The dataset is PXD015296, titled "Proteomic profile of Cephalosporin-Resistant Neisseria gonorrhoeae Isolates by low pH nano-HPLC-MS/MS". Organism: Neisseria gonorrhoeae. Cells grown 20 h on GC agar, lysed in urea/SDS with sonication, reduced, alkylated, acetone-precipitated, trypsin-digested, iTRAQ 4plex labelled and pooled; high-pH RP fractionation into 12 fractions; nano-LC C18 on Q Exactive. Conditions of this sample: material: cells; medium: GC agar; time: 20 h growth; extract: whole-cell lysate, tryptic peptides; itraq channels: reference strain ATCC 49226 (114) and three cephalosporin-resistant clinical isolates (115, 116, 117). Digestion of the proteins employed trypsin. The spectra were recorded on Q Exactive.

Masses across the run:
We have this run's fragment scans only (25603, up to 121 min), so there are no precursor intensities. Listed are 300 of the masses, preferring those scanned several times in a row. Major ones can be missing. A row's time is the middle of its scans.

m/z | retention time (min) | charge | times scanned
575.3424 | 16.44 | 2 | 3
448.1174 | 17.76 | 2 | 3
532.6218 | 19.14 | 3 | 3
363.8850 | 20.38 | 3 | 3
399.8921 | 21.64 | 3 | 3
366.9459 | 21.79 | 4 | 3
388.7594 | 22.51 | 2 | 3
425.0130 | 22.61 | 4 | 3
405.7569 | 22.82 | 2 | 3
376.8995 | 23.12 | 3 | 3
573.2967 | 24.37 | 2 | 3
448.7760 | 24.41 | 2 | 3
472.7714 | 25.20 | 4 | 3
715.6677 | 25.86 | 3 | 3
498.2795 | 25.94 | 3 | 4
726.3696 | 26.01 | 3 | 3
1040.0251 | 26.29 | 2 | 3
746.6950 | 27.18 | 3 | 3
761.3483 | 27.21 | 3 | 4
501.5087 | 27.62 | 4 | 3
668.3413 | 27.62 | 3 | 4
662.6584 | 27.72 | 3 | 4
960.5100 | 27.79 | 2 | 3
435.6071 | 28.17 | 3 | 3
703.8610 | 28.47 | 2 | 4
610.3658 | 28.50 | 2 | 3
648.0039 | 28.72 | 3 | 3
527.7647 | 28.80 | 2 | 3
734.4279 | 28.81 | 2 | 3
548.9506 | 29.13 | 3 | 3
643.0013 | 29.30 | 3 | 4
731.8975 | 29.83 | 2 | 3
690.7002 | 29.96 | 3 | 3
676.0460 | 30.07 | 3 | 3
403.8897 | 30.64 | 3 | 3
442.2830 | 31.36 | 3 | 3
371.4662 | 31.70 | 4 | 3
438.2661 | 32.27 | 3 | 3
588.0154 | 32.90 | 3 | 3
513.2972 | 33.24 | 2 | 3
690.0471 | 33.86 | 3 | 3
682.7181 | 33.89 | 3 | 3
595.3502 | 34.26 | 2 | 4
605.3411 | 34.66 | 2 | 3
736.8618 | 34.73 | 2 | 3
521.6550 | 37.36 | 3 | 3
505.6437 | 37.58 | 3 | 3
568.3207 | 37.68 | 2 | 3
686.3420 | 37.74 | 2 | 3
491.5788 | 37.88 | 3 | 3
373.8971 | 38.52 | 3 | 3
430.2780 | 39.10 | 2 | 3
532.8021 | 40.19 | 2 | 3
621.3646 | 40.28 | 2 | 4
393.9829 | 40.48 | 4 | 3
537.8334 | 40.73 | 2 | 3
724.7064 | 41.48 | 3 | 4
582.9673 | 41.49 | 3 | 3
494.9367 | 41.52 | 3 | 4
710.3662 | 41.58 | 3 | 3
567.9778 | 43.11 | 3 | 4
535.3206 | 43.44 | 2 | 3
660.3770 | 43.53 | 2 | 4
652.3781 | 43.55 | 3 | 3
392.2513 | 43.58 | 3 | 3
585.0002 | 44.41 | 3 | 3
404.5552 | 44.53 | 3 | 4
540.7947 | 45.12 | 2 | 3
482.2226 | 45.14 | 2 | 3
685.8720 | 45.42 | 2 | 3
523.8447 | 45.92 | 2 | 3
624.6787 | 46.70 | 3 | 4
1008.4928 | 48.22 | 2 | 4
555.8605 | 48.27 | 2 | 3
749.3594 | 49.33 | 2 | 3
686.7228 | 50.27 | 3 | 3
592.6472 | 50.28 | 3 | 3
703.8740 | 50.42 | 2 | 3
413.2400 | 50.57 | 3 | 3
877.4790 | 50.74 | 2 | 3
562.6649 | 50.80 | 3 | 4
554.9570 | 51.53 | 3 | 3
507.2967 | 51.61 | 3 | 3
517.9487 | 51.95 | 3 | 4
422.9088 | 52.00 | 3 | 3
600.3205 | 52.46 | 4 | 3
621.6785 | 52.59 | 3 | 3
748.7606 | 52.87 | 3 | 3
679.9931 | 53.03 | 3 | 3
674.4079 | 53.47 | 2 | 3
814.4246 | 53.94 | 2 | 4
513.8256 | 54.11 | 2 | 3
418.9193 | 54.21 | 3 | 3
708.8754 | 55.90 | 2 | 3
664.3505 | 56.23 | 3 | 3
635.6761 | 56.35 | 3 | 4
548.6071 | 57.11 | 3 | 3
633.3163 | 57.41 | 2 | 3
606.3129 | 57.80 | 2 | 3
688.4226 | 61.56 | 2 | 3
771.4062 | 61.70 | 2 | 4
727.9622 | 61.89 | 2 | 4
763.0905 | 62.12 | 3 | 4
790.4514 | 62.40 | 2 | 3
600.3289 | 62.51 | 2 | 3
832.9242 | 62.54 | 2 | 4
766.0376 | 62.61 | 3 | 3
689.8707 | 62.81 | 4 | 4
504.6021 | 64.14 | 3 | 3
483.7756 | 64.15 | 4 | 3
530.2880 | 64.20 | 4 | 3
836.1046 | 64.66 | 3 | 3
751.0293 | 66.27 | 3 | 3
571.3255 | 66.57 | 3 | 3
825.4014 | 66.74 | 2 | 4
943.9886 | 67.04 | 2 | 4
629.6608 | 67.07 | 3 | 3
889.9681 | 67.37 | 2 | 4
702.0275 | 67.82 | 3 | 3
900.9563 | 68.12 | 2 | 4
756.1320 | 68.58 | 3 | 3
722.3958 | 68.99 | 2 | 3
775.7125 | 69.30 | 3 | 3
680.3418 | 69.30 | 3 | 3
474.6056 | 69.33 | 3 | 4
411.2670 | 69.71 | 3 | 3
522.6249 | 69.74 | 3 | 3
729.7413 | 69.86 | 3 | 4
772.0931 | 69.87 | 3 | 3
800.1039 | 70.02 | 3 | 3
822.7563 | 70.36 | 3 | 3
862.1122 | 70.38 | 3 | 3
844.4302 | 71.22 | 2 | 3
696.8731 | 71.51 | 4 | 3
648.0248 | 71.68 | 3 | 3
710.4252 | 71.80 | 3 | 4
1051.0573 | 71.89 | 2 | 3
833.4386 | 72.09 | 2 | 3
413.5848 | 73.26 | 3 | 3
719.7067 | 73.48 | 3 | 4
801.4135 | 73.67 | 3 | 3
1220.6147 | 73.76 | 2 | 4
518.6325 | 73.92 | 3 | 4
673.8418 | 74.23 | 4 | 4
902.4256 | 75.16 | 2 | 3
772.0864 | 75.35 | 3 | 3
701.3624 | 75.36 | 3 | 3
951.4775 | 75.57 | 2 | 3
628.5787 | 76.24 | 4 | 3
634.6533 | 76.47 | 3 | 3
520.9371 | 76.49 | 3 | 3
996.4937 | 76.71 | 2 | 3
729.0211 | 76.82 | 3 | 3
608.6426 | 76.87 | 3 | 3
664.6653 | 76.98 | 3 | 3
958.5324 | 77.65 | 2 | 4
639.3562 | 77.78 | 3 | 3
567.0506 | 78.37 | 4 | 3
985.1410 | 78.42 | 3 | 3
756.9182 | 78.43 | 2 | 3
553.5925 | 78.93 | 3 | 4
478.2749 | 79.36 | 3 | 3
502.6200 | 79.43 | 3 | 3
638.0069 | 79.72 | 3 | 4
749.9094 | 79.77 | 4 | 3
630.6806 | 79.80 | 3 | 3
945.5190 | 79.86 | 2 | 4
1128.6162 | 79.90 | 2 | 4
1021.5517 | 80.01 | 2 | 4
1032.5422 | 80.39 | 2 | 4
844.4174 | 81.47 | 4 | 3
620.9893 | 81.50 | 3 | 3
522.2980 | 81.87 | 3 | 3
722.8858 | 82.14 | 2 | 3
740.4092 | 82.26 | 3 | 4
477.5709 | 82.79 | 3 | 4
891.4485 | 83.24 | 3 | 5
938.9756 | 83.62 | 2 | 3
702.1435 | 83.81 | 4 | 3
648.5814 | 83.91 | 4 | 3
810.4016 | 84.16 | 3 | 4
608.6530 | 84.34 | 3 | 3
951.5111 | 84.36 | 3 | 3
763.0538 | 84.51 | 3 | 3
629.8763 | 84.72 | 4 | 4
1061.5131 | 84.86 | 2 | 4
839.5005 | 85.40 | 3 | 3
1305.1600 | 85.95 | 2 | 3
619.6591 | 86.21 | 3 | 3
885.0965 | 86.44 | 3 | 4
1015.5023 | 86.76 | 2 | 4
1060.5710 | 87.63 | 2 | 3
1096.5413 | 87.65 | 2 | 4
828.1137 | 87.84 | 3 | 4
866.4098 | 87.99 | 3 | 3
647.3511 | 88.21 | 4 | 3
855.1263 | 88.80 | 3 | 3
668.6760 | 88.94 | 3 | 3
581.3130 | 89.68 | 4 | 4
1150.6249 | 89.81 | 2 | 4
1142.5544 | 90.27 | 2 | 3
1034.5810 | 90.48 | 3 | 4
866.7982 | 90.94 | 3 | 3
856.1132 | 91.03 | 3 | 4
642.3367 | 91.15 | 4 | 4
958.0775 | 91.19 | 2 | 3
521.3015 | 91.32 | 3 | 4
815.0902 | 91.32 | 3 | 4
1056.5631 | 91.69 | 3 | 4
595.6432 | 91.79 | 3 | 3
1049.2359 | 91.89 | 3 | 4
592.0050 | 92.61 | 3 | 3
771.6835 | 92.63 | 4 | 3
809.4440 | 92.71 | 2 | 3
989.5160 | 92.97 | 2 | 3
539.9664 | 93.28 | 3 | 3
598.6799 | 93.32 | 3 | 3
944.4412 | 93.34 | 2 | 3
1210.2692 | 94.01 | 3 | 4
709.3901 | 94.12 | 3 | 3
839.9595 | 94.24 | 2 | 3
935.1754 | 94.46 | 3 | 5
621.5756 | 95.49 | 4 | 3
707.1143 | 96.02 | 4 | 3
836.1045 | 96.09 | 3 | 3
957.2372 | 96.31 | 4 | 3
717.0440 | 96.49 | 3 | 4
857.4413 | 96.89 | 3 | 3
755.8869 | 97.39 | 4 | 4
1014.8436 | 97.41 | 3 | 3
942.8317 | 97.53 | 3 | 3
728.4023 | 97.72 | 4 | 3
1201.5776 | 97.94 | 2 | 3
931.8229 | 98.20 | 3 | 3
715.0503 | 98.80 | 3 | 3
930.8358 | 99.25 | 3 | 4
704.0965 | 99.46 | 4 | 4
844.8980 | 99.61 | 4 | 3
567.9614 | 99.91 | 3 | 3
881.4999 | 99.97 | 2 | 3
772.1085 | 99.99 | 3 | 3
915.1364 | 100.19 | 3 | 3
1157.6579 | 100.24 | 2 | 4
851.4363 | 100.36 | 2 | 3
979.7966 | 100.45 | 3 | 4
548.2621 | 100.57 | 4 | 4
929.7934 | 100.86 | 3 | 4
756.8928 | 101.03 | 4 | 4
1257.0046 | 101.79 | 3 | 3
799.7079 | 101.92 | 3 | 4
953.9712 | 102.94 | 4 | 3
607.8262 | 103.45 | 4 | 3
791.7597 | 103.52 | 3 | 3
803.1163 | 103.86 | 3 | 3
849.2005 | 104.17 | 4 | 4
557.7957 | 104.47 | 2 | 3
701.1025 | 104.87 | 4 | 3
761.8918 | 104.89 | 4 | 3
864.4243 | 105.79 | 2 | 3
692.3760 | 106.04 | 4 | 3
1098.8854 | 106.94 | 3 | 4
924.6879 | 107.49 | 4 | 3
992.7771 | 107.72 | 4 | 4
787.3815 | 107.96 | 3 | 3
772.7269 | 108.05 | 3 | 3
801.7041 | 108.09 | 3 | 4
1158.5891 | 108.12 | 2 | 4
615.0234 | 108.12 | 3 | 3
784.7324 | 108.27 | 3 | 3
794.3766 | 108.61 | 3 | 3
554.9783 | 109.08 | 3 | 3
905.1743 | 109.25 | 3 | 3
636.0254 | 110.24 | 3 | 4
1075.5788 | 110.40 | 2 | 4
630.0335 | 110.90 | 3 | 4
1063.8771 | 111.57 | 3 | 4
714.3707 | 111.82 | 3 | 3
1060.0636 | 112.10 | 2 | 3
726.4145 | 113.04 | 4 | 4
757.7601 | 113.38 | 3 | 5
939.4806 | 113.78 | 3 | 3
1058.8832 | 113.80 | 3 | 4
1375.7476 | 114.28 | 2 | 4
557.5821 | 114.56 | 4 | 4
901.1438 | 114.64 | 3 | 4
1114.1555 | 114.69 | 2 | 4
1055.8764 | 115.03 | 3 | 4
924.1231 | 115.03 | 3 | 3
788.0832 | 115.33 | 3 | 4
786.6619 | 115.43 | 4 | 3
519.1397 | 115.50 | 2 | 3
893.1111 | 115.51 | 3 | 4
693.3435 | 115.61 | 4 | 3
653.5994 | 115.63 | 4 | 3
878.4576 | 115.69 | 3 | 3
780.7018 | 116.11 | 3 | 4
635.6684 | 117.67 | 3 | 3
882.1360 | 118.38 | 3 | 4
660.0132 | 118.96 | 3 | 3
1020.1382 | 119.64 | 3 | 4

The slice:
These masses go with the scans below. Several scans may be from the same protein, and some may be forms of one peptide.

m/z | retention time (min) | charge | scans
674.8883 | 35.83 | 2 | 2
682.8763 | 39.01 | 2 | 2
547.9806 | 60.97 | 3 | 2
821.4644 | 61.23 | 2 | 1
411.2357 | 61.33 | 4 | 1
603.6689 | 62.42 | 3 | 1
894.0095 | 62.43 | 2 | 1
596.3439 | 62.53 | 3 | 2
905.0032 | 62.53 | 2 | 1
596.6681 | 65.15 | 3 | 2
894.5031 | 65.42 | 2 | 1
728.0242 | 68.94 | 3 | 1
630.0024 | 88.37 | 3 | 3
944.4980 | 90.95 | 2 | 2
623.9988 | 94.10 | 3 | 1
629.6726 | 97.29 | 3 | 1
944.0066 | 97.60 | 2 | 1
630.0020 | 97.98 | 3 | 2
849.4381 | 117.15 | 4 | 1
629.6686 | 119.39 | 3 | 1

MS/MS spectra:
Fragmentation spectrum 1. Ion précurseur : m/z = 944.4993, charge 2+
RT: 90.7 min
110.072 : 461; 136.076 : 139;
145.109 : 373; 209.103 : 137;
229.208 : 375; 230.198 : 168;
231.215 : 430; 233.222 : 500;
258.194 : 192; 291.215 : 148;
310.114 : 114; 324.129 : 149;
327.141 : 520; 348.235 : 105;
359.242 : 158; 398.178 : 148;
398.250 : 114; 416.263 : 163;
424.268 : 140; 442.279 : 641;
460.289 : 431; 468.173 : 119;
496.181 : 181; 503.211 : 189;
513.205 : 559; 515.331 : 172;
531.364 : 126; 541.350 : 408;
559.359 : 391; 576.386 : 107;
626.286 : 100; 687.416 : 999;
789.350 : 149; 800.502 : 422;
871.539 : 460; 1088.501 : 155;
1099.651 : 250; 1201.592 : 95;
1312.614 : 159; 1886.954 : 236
Labelled peaks: 327.141 [y3] | 398.178 [y4] | 513.205 [y5] | 626.286 [y6] | 789.350 [y7] | 1088.501 [y10] | 1201.592 [y11] | 258.194 [b1] | 359.242 [b2] | 460.289 [b3] | 559.359 [b4] | 687.416 [b5] | 800.502 [b6] | 871.539 [b7] | 1099.651 [b9] | 310.114 [y3-17] | 496.181 [y5-17] | 1312.614 [y12-17] | 442.279 [b3-18] | 541.350 [b4-18] | 230.198 [a1] | 531.364 [a4] | 209.103 [int AH] | 324.129 [int N[+0.9840]AH] | 110.072 [imm H] | 136.076 [imm Y] | 145.109 [intact tag]
Top candidate: [+144.1021]-ITTVQLAIDYIN[+0.9840]AHNG
Estimated confidence: high, 98%
Protein: Acyl carrier protein (acpP, Q5F604)

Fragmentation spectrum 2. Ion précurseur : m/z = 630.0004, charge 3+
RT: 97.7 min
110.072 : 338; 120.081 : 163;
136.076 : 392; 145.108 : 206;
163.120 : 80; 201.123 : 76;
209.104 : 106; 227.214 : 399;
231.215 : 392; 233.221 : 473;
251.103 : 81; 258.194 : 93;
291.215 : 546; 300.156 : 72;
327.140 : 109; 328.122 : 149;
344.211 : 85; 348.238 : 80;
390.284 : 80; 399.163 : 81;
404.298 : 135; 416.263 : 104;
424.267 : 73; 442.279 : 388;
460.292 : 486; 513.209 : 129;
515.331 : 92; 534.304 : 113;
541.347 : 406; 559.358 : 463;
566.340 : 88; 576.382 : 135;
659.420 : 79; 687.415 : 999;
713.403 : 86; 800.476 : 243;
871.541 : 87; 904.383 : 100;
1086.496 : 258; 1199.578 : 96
The same neutral mass as scan 1, at another charge, but 7 min later. A modification may sit on another residue here, which would move the fragments between the two sites. Recurring here: that scan's b1, b3, b4, b5, b7 and y5.
Labelled peaks: 328.122 [y3] | 399.163 [y4] | 513.209 [y5] | 904.383 [y8] | 258.194 [b1] | 460.292 [b3] | 559.358 [b4] | 687.415 [b5] | 871.541 [b7] | 442.279 [b3-18] | 541.347 [b4-18] | 659.420 [a5] | 201.123 [int TV] | 209.104 [int AH] | 300.156 [int AID] | 110.072 [imm H] | 136.076 [imm Y] | 145.108 [intact tag]
Top candidate: [+144.1021]-ITTVQLAIDYINAHN[+0.9840]G
Estimated confidence: fairly high, 95%
Protein: Acyl carrier protein (acpP, Q5F604)

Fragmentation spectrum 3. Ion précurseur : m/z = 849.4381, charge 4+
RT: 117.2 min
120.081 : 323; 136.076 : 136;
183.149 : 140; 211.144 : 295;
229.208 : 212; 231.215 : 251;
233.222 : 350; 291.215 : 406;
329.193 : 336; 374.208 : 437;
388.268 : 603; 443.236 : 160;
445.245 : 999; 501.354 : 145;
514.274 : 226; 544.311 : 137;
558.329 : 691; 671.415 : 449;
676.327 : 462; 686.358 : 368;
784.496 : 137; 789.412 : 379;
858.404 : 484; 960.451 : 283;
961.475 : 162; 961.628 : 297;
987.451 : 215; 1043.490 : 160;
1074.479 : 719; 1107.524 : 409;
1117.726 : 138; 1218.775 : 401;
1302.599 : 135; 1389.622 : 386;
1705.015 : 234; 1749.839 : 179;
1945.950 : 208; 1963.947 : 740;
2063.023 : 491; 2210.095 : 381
Labelled peaks: 291.215 [y1] | 388.268 [y2] | 501.354 [y3] | 960.451 [b7] | 1107.524 [b8] | 120.081 [imm F] | 136.076 [imm Y]
Top candidate: [+144.1021]-NVWTAEDFIGETLITYPVPDEMLDLPK[+144.1021]
Estimated confidence: low, 60%
Protein: HTH-type transcriptional regulator MetR (metR, A0A1D3EMM5), if the peptide is right

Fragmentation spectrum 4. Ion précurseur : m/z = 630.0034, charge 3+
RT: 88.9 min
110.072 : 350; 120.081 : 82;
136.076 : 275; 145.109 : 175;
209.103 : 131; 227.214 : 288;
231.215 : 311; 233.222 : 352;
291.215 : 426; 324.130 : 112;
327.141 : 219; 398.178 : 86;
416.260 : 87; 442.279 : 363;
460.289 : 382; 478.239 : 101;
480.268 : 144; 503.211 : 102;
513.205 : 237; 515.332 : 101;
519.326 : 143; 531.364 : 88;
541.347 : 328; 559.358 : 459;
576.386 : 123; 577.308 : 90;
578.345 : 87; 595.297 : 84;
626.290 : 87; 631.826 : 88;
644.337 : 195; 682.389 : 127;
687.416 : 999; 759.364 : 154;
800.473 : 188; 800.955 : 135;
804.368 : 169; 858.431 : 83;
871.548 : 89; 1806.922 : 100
The same neutral mass as scan 1, at another charge, but 2 min earlier. The peaks in common include scan 1's b3, b4, b5, y3, y4, y5 and y6.
Labelled peaks: 327.141 [y3] | 398.178 [y4] | 513.205 [y5] | 626.290 [y6] | 460.289 [b3] | 559.358 [b4] | 687.416 [b5] | 442.279 [b3-18] | 541.347 [b4-18] | 531.364 [a4] | 209.103 [int AH] | 324.130 [int N[+0.9840]AH] | 110.072 [imm H] | 136.076 [imm Y] | 145.109 [intact tag]
Top candidate: [+144.1021]-ITTVQLAIDYIN[+0.9840]AHNG
Estimated confidence: high, 98%
Protein: Acyl carrier protein (acpP, Q5F604)

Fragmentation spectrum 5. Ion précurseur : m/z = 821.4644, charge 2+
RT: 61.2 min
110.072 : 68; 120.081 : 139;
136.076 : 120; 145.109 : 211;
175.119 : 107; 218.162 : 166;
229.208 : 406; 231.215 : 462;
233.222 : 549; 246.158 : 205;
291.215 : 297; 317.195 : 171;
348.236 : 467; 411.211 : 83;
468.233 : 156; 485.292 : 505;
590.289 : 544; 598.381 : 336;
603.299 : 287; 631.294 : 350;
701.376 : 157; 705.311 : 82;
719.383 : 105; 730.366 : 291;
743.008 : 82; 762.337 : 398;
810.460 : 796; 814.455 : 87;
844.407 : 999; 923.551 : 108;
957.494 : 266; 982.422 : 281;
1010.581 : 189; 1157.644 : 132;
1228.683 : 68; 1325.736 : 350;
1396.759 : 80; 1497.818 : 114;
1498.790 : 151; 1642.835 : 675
Labelled peaks: 291.215 [y1] | 348.236 [y2] | 598.381 [y4] | 810.460 [y6] | 923.551 [y7] | 1010.581 [y8] | 1228.683 [y10] | 1325.736 [y11] | 1396.759 [y12] | 246.158 [b1] | 317.195 [b2] | 719.383 [b6] | 1157.644 [b10] | 701.376 [b6-18] | 814.455 [b7-18] | 218.162 [a1] | 110.072 [imm H] | 120.081 [imm F] | 145.109 [intact tag]
Top candidate: [+144.1021]-TAPAFSLPDLHGK[+144.1021]
Estimated confidence: high, 99%
Protein: Thioredoxin (resA_3, A0A1D3HJQ5)

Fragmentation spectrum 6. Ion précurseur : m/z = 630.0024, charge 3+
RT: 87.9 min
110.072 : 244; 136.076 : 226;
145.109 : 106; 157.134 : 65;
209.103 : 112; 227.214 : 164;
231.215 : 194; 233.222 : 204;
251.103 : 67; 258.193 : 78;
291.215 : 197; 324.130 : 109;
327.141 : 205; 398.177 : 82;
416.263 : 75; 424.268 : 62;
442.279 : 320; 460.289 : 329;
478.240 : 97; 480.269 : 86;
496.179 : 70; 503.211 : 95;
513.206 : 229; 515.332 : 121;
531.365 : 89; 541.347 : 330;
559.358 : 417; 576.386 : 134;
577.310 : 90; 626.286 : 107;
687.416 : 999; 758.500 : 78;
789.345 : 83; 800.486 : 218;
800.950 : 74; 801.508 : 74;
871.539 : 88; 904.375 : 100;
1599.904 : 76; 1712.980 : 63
Same neutral mass as scan 1, in a different charge state, but 3 min earlier. The peaks in common include that scan's b4, b5, b7, y3, y4, y5, y6 and y7.
Labelled peaks: 327.141 [y3] | 398.177 [y4] | 513.206 [y5] | 626.286 [y6] | 789.345 [y7] | 904.375 [y8] | 258.193 [b1] | 460.289 [b3] | 559.358 [b4] | 687.416 [b5] | 871.539 [b7] | 496.179 [y5-17] | 442.279 [b3-18] | 541.347 [b4-18] | 531.365 [a4] | 209.103 [int AH] | 324.130 [int N[+0.9840]AH] | 110.072 [imm H] | 136.076 [imm Y] | 145.109 [intact tag]
Top candidate: [+144.1021]-ITTVQLAIDYIN[+0.9840]AHNG
Estimated confidence: fairly high, 95%
Protein: Acyl carrier protein (acpP, Q5F604)

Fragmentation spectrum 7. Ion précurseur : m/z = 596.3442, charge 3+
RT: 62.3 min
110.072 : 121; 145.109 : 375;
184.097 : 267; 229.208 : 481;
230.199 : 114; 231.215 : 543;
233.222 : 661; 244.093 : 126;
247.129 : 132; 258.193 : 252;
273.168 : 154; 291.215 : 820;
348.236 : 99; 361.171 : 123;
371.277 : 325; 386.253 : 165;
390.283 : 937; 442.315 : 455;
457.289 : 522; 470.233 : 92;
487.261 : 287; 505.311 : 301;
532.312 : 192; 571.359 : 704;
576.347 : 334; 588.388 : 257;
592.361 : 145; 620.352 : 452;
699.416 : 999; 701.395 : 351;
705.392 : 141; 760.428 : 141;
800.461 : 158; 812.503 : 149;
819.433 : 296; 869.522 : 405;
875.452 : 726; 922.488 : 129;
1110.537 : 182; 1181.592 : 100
Labelled peaks: 291.215 [y1] | 390.283 [y2] | 505.311 [y3] | 576.347 [y4] | 705.392 [y5] | 819.433 [y6] | 258.193 [b1] | 371.277 [b2] | 442.315 [b3] | 571.359 [b4] | 699.416 [b5] | 812.503 [b6] | 869.522 [b7] | 230.199 [a1] | 244.093 [int NE] | 145.109 [intact tag]
Top candidate: [+144.1021]-IIAEQLGVNEADVK[+144.1021]
Estimated confidence: high, 99%
Protein: Acyl carrier protein (acpP, Q5F604)
Apparently also in the isolation window: [+144.1021]-HIHIDDIVTLPQSR (3+), giving 487.261 [y4] | 532.312 [b3] | 701.395 [y6] | 760.428 [b5] | 800.461 [y7] | 875.452 [b6]

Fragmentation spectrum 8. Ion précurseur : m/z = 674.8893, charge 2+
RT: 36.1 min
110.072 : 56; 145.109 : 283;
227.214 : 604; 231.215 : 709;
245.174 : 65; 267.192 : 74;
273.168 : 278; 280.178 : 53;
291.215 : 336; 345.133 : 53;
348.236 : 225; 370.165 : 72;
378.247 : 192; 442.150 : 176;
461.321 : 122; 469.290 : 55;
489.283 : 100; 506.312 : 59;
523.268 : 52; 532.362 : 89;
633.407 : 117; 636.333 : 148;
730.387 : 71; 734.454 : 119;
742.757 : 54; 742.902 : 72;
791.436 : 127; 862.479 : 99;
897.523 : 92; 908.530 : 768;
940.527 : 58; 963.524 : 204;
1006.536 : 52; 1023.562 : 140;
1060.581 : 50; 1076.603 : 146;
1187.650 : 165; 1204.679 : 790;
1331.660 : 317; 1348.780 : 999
Labelled peaks: 291.215 [y1] | 378.247 [y2] | 506.312 [y3] | 791.436 [y6] | 862.479 [y7] | 963.524 [y8] | 1076.603 [y9] | 273.168 [b1] | 730.387 [b6] | 489.283 [y3-17] | 469.290 [b3-18] | 245.174 [a1] | 145.109 [intact tag]
Top candidate: [+144.1021]-QITADGLQSK[+144.1021]
Estimated confidence: high, 99%
Protein: HTH-type transcriptional regulator MetR (metR, A0A1D3EMM5)

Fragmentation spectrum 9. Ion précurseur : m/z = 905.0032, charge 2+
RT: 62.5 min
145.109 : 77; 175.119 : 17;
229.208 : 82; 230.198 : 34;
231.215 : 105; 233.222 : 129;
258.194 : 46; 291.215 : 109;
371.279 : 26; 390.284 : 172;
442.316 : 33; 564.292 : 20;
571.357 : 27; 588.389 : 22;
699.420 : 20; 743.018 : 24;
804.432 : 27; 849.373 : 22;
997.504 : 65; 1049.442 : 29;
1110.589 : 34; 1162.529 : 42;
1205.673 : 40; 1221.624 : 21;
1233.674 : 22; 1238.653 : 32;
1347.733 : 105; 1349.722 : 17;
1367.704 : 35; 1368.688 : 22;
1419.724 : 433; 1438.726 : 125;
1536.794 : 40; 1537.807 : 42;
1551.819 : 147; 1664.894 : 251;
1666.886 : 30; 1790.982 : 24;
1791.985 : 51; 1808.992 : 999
Relative to scan 7, this peptide measures about 21.98 Da heavier. Recurring here: that scan's b1, b2, b3, b4, b5, y1 and y2.
Labelled peaks: 291.215 [y1] | 390.284 [y2] | 997.504 [y8] | 1110.589 [y9] | 1238.653 [y10] | 1367.704 [y11] | 1438.726 [y12] | 1551.819 [y13] | 258.194 [b1] | 371.279 [b2] | 442.316 [b3] | 571.357 [b4] | 699.420 [b5] | 1419.724 [b12] | 1221.624 [y10-17] | 230.198 [a1] | 1808.992 [precursor] | 145.109 [intact tag]
Top candidate: [+144.1021]-IIAEQLGVNEADVK[+144.1021] with a sodium ion in place of a proton (+21.982 Da) (unlocalised)
Estimated confidence: fairly high, 90%
Protein: Acyl carrier protein (acpP, Q5F604)

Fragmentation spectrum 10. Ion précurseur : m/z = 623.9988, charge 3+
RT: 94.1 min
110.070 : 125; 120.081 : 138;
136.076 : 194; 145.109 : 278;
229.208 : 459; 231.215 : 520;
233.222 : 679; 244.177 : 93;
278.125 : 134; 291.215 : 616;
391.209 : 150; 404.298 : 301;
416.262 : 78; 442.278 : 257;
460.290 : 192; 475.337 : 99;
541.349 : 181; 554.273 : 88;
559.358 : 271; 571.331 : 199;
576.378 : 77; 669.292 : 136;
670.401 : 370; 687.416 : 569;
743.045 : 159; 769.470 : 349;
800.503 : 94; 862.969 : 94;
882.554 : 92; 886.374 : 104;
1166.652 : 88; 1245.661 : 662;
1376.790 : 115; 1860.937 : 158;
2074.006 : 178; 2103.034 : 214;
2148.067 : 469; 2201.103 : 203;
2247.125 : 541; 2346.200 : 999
Labelled peaks: 886.374 [y8] | 460.290 [b3] | 559.358 [b4] | 687.416 [b5] | 800.503 [b6] | 442.278 [b3-18] | 541.349 [b4-18] | 670.401 [b5-17] | 110.070 [imm H] | 136.076 [imm Y] | 145.109 [intact tag]
Top candidate: [+144.1021]-ITTVQLAIDYINAHN[-17.0265]G
Estimated confidence: very low, 20%
Other possibilities: [+144.1021]-ITTVQLAIDYIN[-17.0265]AHNG - very low, 15%
The doubt is over which residue is modified.
Protein: Acyl carrier protein (acpP, Q5F604), if the peptide is right

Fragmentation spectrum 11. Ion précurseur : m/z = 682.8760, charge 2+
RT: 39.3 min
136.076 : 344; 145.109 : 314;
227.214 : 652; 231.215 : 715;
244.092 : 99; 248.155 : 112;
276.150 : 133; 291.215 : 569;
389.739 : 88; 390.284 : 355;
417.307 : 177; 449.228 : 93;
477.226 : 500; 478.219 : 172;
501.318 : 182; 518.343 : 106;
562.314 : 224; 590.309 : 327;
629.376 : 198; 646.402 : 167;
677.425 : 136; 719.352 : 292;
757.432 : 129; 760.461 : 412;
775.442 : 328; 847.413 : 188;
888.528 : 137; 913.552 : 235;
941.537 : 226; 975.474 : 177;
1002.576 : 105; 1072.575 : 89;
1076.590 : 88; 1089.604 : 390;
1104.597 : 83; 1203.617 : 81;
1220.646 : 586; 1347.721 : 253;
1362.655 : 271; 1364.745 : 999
Labelled peaks: 291.215 [y1] | 390.284 [y2] | 518.343 [y3] | 646.402 [y4] | 775.442 [y5] | 888.528 [y6] | 1002.576 [y7] | 1089.604 [y8] | 276.150 [b1] | 477.226 [b3] | 590.309 [b4] | 719.352 [b5] | 847.413 [b6] | 975.474 [b7] | 501.318 [y3-17] | 629.376 [y4-17] | 757.432 [y5-18] | 1072.575 [y8-17] | 248.155 [a1] | 449.228 [a3] | 562.314 [a4] | 1364.745 [precursor] | 145.109 [intact tag]
Top candidate: [+144.1021]-MSNIEQQVK[+144.1021]
Estimated confidence: high, 99%
Protein: Acyl carrier protein (acpP, Q5F604)

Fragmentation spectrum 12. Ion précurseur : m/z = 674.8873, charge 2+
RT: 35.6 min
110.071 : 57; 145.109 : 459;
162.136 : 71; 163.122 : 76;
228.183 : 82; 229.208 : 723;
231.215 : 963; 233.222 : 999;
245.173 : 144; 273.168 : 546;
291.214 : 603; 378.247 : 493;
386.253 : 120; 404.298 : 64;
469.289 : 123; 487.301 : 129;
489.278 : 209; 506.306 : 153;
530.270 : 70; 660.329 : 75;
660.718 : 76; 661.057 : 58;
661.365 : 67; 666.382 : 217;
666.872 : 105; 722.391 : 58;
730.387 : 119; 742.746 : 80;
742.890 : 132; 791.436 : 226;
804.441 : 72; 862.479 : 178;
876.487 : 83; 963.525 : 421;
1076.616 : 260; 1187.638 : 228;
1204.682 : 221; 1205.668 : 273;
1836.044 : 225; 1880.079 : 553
Same precursor as scan 8. Shared peaks include that scan's b6, y1, y2, y3, y6, y7, y8 and y9.
Labelled peaks: 291.214 [y1] | 378.247 [y2] | 506.306 [y3] | 791.436 [y6] | 862.479 [y7] | 963.525 [y8] | 1076.616 [y9] | 273.168 [b1] | 386.253 [b2] | 487.301 [b3] | 730.387 [b6] | 489.278 [y3-17] | 469.289 [b3-18] | 245.173 [a1] | 666.382 [precursor-17^2] | 145.109 [intact tag]
Top candidate: [+144.1021]-QITADGLQSK[+144.1021]
Estimated confidence: high, 99%
Protein: HTH-type transcriptional regulator MetR (metR, A0A1D3EMM5)

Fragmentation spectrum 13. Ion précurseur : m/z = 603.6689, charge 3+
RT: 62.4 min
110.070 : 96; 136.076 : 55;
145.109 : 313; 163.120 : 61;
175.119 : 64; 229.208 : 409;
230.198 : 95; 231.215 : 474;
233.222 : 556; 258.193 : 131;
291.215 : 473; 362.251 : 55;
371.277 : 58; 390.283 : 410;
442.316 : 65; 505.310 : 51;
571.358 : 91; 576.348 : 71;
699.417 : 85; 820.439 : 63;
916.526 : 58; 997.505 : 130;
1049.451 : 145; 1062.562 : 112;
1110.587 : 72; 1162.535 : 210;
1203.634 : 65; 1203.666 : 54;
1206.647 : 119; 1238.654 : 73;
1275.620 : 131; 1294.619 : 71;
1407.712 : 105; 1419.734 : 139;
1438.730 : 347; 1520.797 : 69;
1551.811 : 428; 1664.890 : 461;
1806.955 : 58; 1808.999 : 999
Same neutral mass as scan 9, in a different charge state and at about the same time. Shared peaks include that scan's b12, y1, y2, y8, y9, y10, y12 and y13.
Labelled peaks: 291.215 [y1] | 390.283 [y2] | 505.310 [y3] | 576.348 [y4] | 997.505 [y8] | 1110.587 [y9] | 1238.654 [y10] | 1438.730 [y12] | 1551.811 [y13] | 258.193 [b1] | 371.277 [b2] | 442.316 [b3] | 571.358 [b4] | 699.417 [b5] | 1419.734 [b12] | 230.198 [a1] | 1808.999 [precursor] | 145.109 [intact tag]
Top candidate: [+144.1021]-IIAEQLGVNEADVK[+144.1021] plus a sodium ion in place of a proton (+21.982 Da), site not determined
Estimated confidence: fairly high, 90%
Protein: Acyl carrier protein (acpP, Q5F604)

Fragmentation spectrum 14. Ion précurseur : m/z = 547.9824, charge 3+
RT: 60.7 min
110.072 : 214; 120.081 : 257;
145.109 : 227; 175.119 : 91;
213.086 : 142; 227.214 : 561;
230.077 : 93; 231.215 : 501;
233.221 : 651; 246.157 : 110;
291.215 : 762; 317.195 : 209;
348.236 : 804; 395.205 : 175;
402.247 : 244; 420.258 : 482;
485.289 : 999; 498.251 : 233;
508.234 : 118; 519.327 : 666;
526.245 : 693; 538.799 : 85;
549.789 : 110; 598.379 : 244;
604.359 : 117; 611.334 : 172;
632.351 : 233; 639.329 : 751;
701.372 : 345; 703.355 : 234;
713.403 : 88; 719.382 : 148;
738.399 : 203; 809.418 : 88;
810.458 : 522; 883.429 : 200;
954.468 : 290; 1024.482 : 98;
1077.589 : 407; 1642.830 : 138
The same neutral mass as scan 5, in a different charge state. Shared peaks include scan 5's b1, b2, b6, y1, y2, y4 and y6.
Labelled peaks: 291.215 [y1] | 348.236 [y2] | 598.379 [y4] | 713.403 [y5] | 810.458 [y6] | 246.157 [b1] | 317.195 [b2] | 485.289 [b4] | 632.351 [b5] | 719.382 [b6] | 701.372 [b6-18] | 604.359 [a5] | 110.072 [imm H] | 120.081 [imm F] | 145.109 [intact tag]
Top candidate: [+144.1021]-TAPAFSLPDLHGK[+144.1021]
Estimated confidence: fairly high, 90%
Protein: Thioredoxin (resA_3, A0A1D3HJQ5)

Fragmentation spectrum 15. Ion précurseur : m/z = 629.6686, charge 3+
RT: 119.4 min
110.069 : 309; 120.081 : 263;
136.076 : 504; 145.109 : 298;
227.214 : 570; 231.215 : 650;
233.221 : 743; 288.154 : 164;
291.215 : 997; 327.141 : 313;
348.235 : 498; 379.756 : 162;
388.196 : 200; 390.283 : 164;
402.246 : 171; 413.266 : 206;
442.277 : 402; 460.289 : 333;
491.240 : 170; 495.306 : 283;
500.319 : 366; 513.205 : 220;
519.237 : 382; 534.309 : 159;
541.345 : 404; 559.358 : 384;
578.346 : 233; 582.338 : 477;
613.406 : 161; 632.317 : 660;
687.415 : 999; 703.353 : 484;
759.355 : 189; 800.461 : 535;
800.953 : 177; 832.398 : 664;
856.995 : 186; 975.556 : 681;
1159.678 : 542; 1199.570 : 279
Relative to scan 2, the neutral mass is about 1.00 Da lighter. The peaks in common include that scan's b3, b4 and b5.
Labelled peaks: 327.141 [y3] | 460.289 [b3] | 559.358 [b4] | 687.415 [b5] | 442.277 [b3-18] | 541.345 [b4-18] | 110.069 [imm H] | 136.076 [imm Y] | 145.109 [intact tag]
Top candidate: [+144.1021]-ITTVQLAIDYINAHNG
Estimated confidence: fairly high, 90%
Protein: Acyl carrier protein (acpP, Q5F604)

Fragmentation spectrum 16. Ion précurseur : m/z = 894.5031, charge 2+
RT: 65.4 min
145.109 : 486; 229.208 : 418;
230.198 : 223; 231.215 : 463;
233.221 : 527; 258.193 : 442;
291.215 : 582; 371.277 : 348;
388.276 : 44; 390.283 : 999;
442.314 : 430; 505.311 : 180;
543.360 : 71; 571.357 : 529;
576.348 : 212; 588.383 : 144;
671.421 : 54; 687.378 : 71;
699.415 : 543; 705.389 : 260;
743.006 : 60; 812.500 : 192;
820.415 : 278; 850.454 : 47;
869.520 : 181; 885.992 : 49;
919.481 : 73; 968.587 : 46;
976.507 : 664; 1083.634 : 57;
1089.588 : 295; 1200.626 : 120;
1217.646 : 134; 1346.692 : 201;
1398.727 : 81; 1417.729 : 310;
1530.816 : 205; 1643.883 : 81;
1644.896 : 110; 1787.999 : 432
Against scan 7, this peptide measures about 0.98 Da heavier. Recurring here: that scan's b5, b6, b7, y1, y2, y3, y4 and y5. Moved by the same mass: that scan's y6 to 820.415.
Labelled peaks: 291.215 [y1] | 390.283 [y2] | 505.311 [y3] | 576.348 [y4] | 705.389 [y5] | 820.415 [y6] | 919.481 [y7] | 976.507 [y8] | 1089.588 [y9] | 1217.646 [y10] | 1346.692 [y11] | 1417.729 [y12] | 1530.816 [y13] | 258.193 [b1] | 371.277 [b2] | 442.314 [b3] | 571.357 [b4] | 699.415 [b5] | 812.500 [b6] | 869.520 [b7] | 968.587 [b8] | 1398.727 [b12] | 687.378 [y5-18] | 1200.626 [y10-17] | 230.198 [a1] | 543.360 [a4] | 671.421 [a5] | 885.992 [precursor-17^2] | 1787.999 [precursor] | 145.109 [intact tag]
Top candidate: [+144.1021]-IIAEQLGVN[+0.9840]EADVK[+144.1021]
Estimated confidence: high, 99%
Protein: Acyl carrier protein (acpP, Q5F604)

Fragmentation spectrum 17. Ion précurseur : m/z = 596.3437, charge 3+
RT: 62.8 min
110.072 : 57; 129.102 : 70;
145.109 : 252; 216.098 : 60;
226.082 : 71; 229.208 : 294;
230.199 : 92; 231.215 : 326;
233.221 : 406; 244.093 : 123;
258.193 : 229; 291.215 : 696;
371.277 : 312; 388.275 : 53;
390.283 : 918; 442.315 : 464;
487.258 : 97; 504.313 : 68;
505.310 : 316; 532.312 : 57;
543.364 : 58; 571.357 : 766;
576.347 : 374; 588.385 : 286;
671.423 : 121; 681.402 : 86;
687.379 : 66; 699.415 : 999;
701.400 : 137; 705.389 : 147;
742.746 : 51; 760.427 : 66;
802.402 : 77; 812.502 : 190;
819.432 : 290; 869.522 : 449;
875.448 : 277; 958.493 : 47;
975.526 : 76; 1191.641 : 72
The same precursor as scan 7. The peaks in common include that scan's b6, b7, y1, y2, y3, y4, y5 and y6.
Labelled peaks: 291.215 [y1] | 390.283 [y2] | 505.310 [y3] | 576.347 [y4] | 705.389 [y5] | 819.432 [y6] | 975.526 [y8] | 258.193 [b1] | 371.277 [b2] | 442.315 [b3] | 571.357 [b4] | 699.415 [b5] | 812.502 [b6] | 869.522 [b7] | 687.379 [y5-18] | 802.402 [y6-17] | 958.493 [y8-17] | 681.402 [b5-18] | 230.199 [a1] | 543.364 [a4] | 671.423 [a5] | 216.098 [int NE-28] | 226.082 [int NE-18] | 244.093 [int NE] | 145.109 [intact tag]
Top candidate: [+144.1021]-IIAEQLGVNEADVK[+144.1021]
Estimated confidence: high, 99%
Protein: Acyl carrier protein (acpP, Q5F604)

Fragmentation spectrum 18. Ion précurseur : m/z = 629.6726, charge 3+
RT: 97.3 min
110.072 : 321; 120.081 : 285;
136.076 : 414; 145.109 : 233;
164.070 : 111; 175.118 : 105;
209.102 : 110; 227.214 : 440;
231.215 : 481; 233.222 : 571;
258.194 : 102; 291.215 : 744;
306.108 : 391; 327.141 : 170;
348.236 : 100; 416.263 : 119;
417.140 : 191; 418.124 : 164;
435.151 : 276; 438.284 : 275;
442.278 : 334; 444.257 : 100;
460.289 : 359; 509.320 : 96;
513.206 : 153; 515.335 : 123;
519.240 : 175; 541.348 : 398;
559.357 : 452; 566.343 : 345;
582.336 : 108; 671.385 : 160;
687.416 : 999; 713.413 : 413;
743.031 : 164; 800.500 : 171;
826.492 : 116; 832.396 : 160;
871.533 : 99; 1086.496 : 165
The same precursor as scan 15, but 22 min earlier. Shared peaks include that scan's b3, b4, b5 and y3.
Labelled peaks: 327.141 [y3] | 258.194 [b1] | 460.289 [b3] | 559.357 [b4] | 687.416 [b5] | 800.500 [b6] | 871.533 [b7] | 442.278 [b3-18] | 541.348 [b4-18] | 110.072 [imm H] | 136.076 [imm Y] | 145.109 [intact tag]
Top candidate: [+144.1021]-ITTVQLAIDYINAHNG
Estimated confidence: fairly high, 90%
Protein: Acyl carrier protein (acpP, Q5F604)

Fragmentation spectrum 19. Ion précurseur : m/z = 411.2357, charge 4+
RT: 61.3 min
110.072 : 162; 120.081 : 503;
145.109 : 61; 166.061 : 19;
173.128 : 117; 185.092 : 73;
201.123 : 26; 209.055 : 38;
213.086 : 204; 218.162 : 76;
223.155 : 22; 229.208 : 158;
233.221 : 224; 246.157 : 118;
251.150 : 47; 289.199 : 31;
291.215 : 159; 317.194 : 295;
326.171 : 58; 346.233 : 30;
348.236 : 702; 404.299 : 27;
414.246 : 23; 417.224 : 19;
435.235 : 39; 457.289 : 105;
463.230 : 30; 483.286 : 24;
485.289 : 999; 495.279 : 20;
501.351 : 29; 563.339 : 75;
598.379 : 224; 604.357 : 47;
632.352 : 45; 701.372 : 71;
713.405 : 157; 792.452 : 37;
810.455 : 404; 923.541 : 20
Same neutral mass as scan 5, at another charge and at about the same time. Shared peaks include scan 5's b1, b2, y1, y2, y4, y6 and y7.
Labelled peaks: 291.215 [y1] | 348.236 [y2] | 598.379 [y4] | 713.405 [y5] | 810.455 [y6] | 923.541 [y7] | 246.157 [b1] | 317.194 [b2] | 414.246 [b3] | 485.289 [b4] | 632.352 [b5] | 792.452 [y6-18] | 701.372 [b6-18] | 218.162 [a1] | 289.199 [a2] | 457.289 [a4] | 604.357 [a5] | 173.128 [int SL-28] | 185.092 [int PD-28] | 201.123 [int SL] | 213.086 [int PD] | 223.155 [int LH-28] | 251.150 [int LH] | 326.171 [int LPD] | 463.230 [int PDLH] | 110.072 [imm H] | 120.081 [imm F] | 145.109 [intact tag]
Top candidate: [+144.1021]-TAPAFSLPDLHGK[+144.1021]
Estimated confidence: high, 99%
Protein: Thioredoxin (resA_3, A0A1D3HJQ5)

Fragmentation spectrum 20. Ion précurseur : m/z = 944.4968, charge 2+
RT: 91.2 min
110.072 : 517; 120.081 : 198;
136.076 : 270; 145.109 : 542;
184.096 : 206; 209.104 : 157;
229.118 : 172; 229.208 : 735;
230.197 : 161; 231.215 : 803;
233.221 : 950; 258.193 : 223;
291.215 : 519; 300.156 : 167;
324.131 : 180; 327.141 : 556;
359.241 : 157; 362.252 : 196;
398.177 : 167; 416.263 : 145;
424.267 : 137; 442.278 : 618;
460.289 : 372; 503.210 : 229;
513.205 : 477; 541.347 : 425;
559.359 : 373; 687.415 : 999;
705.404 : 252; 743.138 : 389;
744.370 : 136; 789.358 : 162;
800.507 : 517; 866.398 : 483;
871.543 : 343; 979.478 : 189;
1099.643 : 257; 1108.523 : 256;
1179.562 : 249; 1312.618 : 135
Same neutral mass as scan 2, at another charge, but 6 min earlier. A modification may sit on another residue here, which would move the fragments between the two sites. The peaks in common include scan 2's b1, b3, b4, b5, b7 and y5.
Labelled peaks: 327.141 [y3] | 398.177 [y4] | 513.205 [y5] | 789.358 [y7] | 258.193 [b1] | 359.241 [b2] | 460.289 [b3] | 559.359 [b4] | 687.415 [b5] | 800.507 [b6] | 871.543 [b7] | 1099.643 [b9] | 1312.618 [y12-17] | 442.278 [b3-18] | 541.347 [b4-18] | 230.197 [a1] | 209.104 [int AH] | 229.118 [int ID] | 300.156 [int AID] | 324.131 [int N[+0.9840]AH] | 110.072 [imm H] | 136.076 [imm Y] | 145.109 [intact tag]
Top candidate: [+144.1021]-ITTVQLAIDYIN[+0.9840]AHNG
Estimated confidence: fairly high, 95%
Protein: Acyl carrier protein (acpP, Q5F604)

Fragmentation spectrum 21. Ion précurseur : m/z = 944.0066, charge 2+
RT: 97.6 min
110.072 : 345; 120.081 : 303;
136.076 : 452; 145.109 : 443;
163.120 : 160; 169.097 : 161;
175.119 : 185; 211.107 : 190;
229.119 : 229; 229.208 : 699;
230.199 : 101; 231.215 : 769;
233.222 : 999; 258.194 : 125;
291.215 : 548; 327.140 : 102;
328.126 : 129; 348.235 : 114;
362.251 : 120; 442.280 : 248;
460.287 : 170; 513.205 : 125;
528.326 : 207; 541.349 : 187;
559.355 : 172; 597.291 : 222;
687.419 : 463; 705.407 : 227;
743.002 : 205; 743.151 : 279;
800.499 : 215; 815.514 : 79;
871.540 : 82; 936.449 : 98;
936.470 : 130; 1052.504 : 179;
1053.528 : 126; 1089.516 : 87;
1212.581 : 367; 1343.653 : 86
The same neutral mass as scan 18, at another charge and at about the same time. Shared peaks include that scan's b1, b3, b4, b5, b6, b7 and y3.
Labelled peaks: 327.140 [y3] | 258.194 [b1] | 460.287 [b3] | 559.355 [b4] | 687.419 [b5] | 800.499 [b6] | 871.540 [b7] | 442.280 [b3-18] | 541.349 [b4-18] | 230.199 [a1] | 110.072 [imm H] | 136.076 [imm Y] | 145.109 [intact tag]
Top candidate: [+144.1021]-ITTVQLAIDYINAHNG
Estimated confidence: fairly high, 90%
Protein: Acyl carrier protein (acpP, Q5F604)

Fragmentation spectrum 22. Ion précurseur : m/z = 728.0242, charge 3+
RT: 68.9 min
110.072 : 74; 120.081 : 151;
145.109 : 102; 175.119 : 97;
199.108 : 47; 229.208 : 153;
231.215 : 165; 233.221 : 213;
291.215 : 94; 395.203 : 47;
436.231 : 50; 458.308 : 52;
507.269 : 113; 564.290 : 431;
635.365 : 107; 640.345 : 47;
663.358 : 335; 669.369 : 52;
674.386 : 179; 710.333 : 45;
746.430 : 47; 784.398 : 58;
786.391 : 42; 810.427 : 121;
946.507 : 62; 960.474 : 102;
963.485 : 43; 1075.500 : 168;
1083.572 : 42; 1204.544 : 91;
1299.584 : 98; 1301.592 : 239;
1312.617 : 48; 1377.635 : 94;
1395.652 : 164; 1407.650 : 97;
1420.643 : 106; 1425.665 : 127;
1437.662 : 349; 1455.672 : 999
Labelled peaks: 175.119 [y1] | 458.308 [y4] | 674.386 [y6] | 960.474 [y9] | 1075.500 [y10] | 1204.544 [y11] | 1301.592 [y12] | 436.231 [b3] | 507.269 [b4] | 564.290 [b5] | 663.358 [b6] | 810.427 [b7] | 635.365 [a6] | 120.081 [imm F] | 145.109 [intact tag]
Top candidate: [+144.1021]-YAGAGVFAPEDGNDSEAVLR
Estimated confidence: high, 99%
Protein: Uroporphyrinogen-III synthase (hemD, A0A378VZX9)

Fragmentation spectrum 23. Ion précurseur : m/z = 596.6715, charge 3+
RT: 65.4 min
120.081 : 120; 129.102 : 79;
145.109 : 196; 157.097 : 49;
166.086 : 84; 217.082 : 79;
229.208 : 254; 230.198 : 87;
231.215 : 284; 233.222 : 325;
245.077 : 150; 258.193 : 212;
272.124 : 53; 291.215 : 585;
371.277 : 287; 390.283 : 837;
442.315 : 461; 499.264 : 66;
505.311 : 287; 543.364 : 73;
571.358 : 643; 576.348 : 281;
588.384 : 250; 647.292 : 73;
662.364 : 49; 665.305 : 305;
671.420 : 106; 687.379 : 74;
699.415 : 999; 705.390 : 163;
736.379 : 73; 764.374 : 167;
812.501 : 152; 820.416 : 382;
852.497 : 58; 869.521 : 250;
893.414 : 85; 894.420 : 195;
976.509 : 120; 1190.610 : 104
Same neutral mass as scan 16, in a different charge state and at about the same time. Recurring here: that scan's b7, y1, y2, y3, y4, y5, y6 and y8.
Labelled peaks: 291.215 [y1] | 390.283 [y2] | 505.311 [y3] | 576.348 [y4] | 705.390 [y5] | 820.416 [y6] | 976.509 [y8] | 258.193 [b1] | 371.277 [b2] | 442.315 [b3] | 571.358 [b4] | 699.415 [b5] | 812.501 [b6] | 869.521 [b7] | 687.379 [y5-18] | 852.497 [b7-17] | 230.198 [a1] | 543.364 [a4] | 671.420 [a5] | 129.102 [int GV-28] | 157.097 [int GV] | 217.082 [int N[+0.9840]E-28] | 245.077 [int N[+0.9840]E] | 272.124 [int GVN[+0.9840]] | 145.109 [intact tag]
Top candidate: [+144.1021]-IIAEQLGVN[+0.9840]EADVK[+144.1021]
Estimated confidence: high, 99%
Protein: Acyl carrier protein (acpP, Q5F604)

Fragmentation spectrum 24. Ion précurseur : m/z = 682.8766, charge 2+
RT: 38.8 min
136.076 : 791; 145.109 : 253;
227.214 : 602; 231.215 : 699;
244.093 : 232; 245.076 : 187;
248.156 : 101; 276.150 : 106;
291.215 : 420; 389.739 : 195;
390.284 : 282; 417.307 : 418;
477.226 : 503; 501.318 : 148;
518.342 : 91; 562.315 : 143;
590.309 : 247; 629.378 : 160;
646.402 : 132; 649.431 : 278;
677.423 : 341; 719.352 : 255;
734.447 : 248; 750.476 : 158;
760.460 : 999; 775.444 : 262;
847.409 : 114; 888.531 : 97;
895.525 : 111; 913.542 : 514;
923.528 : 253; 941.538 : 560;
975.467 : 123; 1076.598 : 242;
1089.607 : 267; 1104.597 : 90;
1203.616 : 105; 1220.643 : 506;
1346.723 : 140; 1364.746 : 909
Same precursor as scan 11. Shared peaks include that scan's b7, y1, y2, y3, y4, y5, y6 and y8.
Labelled peaks: 291.215 [y1] | 390.284 [y2] | 518.342 [y3] | 646.402 [y4] | 775.444 [y5] | 888.531 [y6] | 1089.607 [y8] | 276.150 [b1] | 477.226 [b3] | 590.309 [b4] | 719.352 [b5] | 847.409 [b6] | 975.467 [b7] | 501.318 [y3-17] | 629.378 [y4-17] | 248.156 [a1] | 562.315 [a4] | 1364.746 [precursor] | 145.109 [intact tag]
Top candidate: [+144.1021]-MSNIEQQVK[+144.1021]
Estimated confidence: high, 99%
Protein: Acyl carrier protein (acpP, Q5F604)

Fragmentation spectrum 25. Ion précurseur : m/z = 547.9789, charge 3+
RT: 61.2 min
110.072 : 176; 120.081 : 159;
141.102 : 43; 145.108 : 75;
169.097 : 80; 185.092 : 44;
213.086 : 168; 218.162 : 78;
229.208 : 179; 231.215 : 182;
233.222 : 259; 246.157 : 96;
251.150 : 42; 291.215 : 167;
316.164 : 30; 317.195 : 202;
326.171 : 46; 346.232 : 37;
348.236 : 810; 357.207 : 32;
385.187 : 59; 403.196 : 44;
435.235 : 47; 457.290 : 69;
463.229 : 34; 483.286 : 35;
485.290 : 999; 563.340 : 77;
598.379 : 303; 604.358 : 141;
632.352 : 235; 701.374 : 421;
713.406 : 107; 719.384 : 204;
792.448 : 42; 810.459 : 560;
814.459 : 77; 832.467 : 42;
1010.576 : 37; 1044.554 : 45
Same neutral mass as scan 5, in a different charge state and at about the same time. Shared peaks include that scan's b1, b2, b6, y1, y2, y4, y6 and y8.
Labelled peaks: 291.215 [y1] | 348.236 [y2] | 598.379 [y4] | 713.406 [y5] | 357.207 [y5^2] | 810.459 [y6] | 1010.576 [y8] | 246.157 [b1] | 317.195 [b2] | 632.352 [b5] | 719.384 [b6] | 832.467 [b7] | 1044.554 [b9] | 792.448 [y6-18] | 701.374 [b6-18] | 814.459 [b7-18] | 218.162 [a1] | 604.358 [a5] | 141.102 [int AP-28] | 169.097 [int AP] | 185.092 [int PD-28] | 213.086 [int PD] | 251.150 [int LH] | 316.164 [int PAF] | 326.171 [int LPD] | 403.196 [int PAFS] | 463.229 [int PDLH] | 110.072 [imm H] | 120.081 [imm F] | 145.108 [intact tag]
Top candidate: [+144.1021]-TAPAFSLPDLHGK[+144.1021]
Estimated confidence: high, 99%
Protein: Thioredoxin (resA_3, A0A1D3HJQ5)

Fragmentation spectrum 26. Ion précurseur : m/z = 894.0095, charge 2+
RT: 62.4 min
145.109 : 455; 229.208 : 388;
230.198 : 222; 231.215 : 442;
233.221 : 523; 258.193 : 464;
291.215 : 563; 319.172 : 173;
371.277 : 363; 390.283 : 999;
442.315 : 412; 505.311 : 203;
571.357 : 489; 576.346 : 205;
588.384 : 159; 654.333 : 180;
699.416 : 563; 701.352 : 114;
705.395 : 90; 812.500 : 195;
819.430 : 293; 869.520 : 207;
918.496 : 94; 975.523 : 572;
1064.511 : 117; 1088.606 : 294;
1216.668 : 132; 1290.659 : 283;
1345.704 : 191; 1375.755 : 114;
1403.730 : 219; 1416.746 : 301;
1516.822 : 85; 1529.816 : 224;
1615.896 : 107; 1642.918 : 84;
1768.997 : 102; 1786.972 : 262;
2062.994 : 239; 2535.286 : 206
The same neutral mass as scan 17, at another charge and at about the same time. Shared peaks include that scan's b7, y1, y2, y3, y4, y5, y6 and y8.
Labelled peaks: 291.215 [y1] | 390.283 [y2] | 505.311 [y3] | 576.346 [y4] | 705.395 [y5] | 819.430 [y6] | 918.496 [y7] | 975.523 [y8] | 1088.606 [y9] | 1216.668 [y10] | 1345.704 [y11] | 1416.746 [y12] | 1529.816 [y13] | 258.193 [b1] | 371.277 [b2] | 442.315 [b3] | 571.357 [b4] | 699.416 [b5] | 812.500 [b6] | 869.520 [b7] | 230.198 [a1] | 145.109 [intact tag]
Top candidate: [+144.1021]-IIAEQLGVNEADVK[+144.1021]
Estimated confidence: high, 99%
Protein: Acyl carrier protein (acpP, Q5F604)

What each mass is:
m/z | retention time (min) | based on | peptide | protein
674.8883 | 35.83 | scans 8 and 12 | [+144.1021]-QITADGLQSK[+144.1021] | metR
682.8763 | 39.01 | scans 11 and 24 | [+144.1021]-MSNIEQQVK[+144.1021] | acpP
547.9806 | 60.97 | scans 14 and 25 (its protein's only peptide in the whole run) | [+144.1021]-TAPAFSLPDLHGK[+144.1021] | Thioredoxin (A0A1D3HJQ5) (rests on one peptide)
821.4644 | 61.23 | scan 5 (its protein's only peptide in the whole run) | [+144.1021]-TAPAFSLPDLHGK[+144.1021] | Thioredoxin (A0A1D3HJQ5) (rests on one peptide)
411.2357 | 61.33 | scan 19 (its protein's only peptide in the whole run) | [+144.1021]-TAPAFSLPDLHGK[+144.1021] | Thioredoxin (A0A1D3HJQ5) (rests on one peptide)
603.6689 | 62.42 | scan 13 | [+144.1021]-IIAEQLGVNEADVK[+144.1021] and a sodium ion in place of a proton (+21.982 Da), position not fixed by the fragments | acpP
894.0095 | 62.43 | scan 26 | [+144.1021]-IIAEQLGVNEADVK[+144.1021] | acpP
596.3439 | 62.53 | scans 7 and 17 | [+144.1021]-IIAEQLGVNEADVK[+144.1021] | acpP
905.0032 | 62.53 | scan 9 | [+144.1021]-IIAEQLGVNEADVK[+144.1021] + a sodium ion in place of a proton (+21.982 Da) (site open) | acpP
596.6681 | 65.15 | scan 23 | [+144.1021]-IIAEQLGVN[+0.9840]EADVK[+144.1021] | acpP
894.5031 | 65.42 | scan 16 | [+144.1021]-IIAEQLGVN[+0.9840]EADVK[+144.1021] | acpP
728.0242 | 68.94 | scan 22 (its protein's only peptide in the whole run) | [+144.1021]-YAGAGVFAPEDGNDSEAVLR | hemD (rests on one peptide)
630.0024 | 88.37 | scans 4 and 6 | [+144.1021]-ITTVQLAIDYIN[+0.9840]AHNG | acpP
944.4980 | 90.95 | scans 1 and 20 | [+144.1021]-ITTVQLAIDYIN[+0.9840]AHNG | acpP
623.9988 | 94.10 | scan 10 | [+144.1021]-ITTVQLAIDYINAHN[-17.0265]G (only a guess) | acpP, if the peptide is right
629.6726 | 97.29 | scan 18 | [+144.1021]-ITTVQLAIDYINAHNG | acpP
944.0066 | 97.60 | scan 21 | [+144.1021]-ITTVQLAIDYINAHNG | acpP
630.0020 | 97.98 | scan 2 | [+144.1021]-ITTVQLAIDYINAHN[+0.9840]G | acpP
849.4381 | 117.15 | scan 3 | [+144.1021]-NVWTAEDFIGETLITYPVPDEMLDLPK[+144.1021] (uncertain) | metR, if the peptide is right
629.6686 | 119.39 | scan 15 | [+144.1021]-ITTVQLAIDYINAHNG | acpP

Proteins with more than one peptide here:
- Scans 1, 2, 4, 6, 7, 9, 11, 13, 15, 16, 17, 18, 20, 21, 23, 24 and 26: 3 peptides of Acyl carrier protein (acpP, Q5F604). These scans cover residues 1-9, 11-24 and 63-78 of its 78 residues. Scan 10 may belong here too.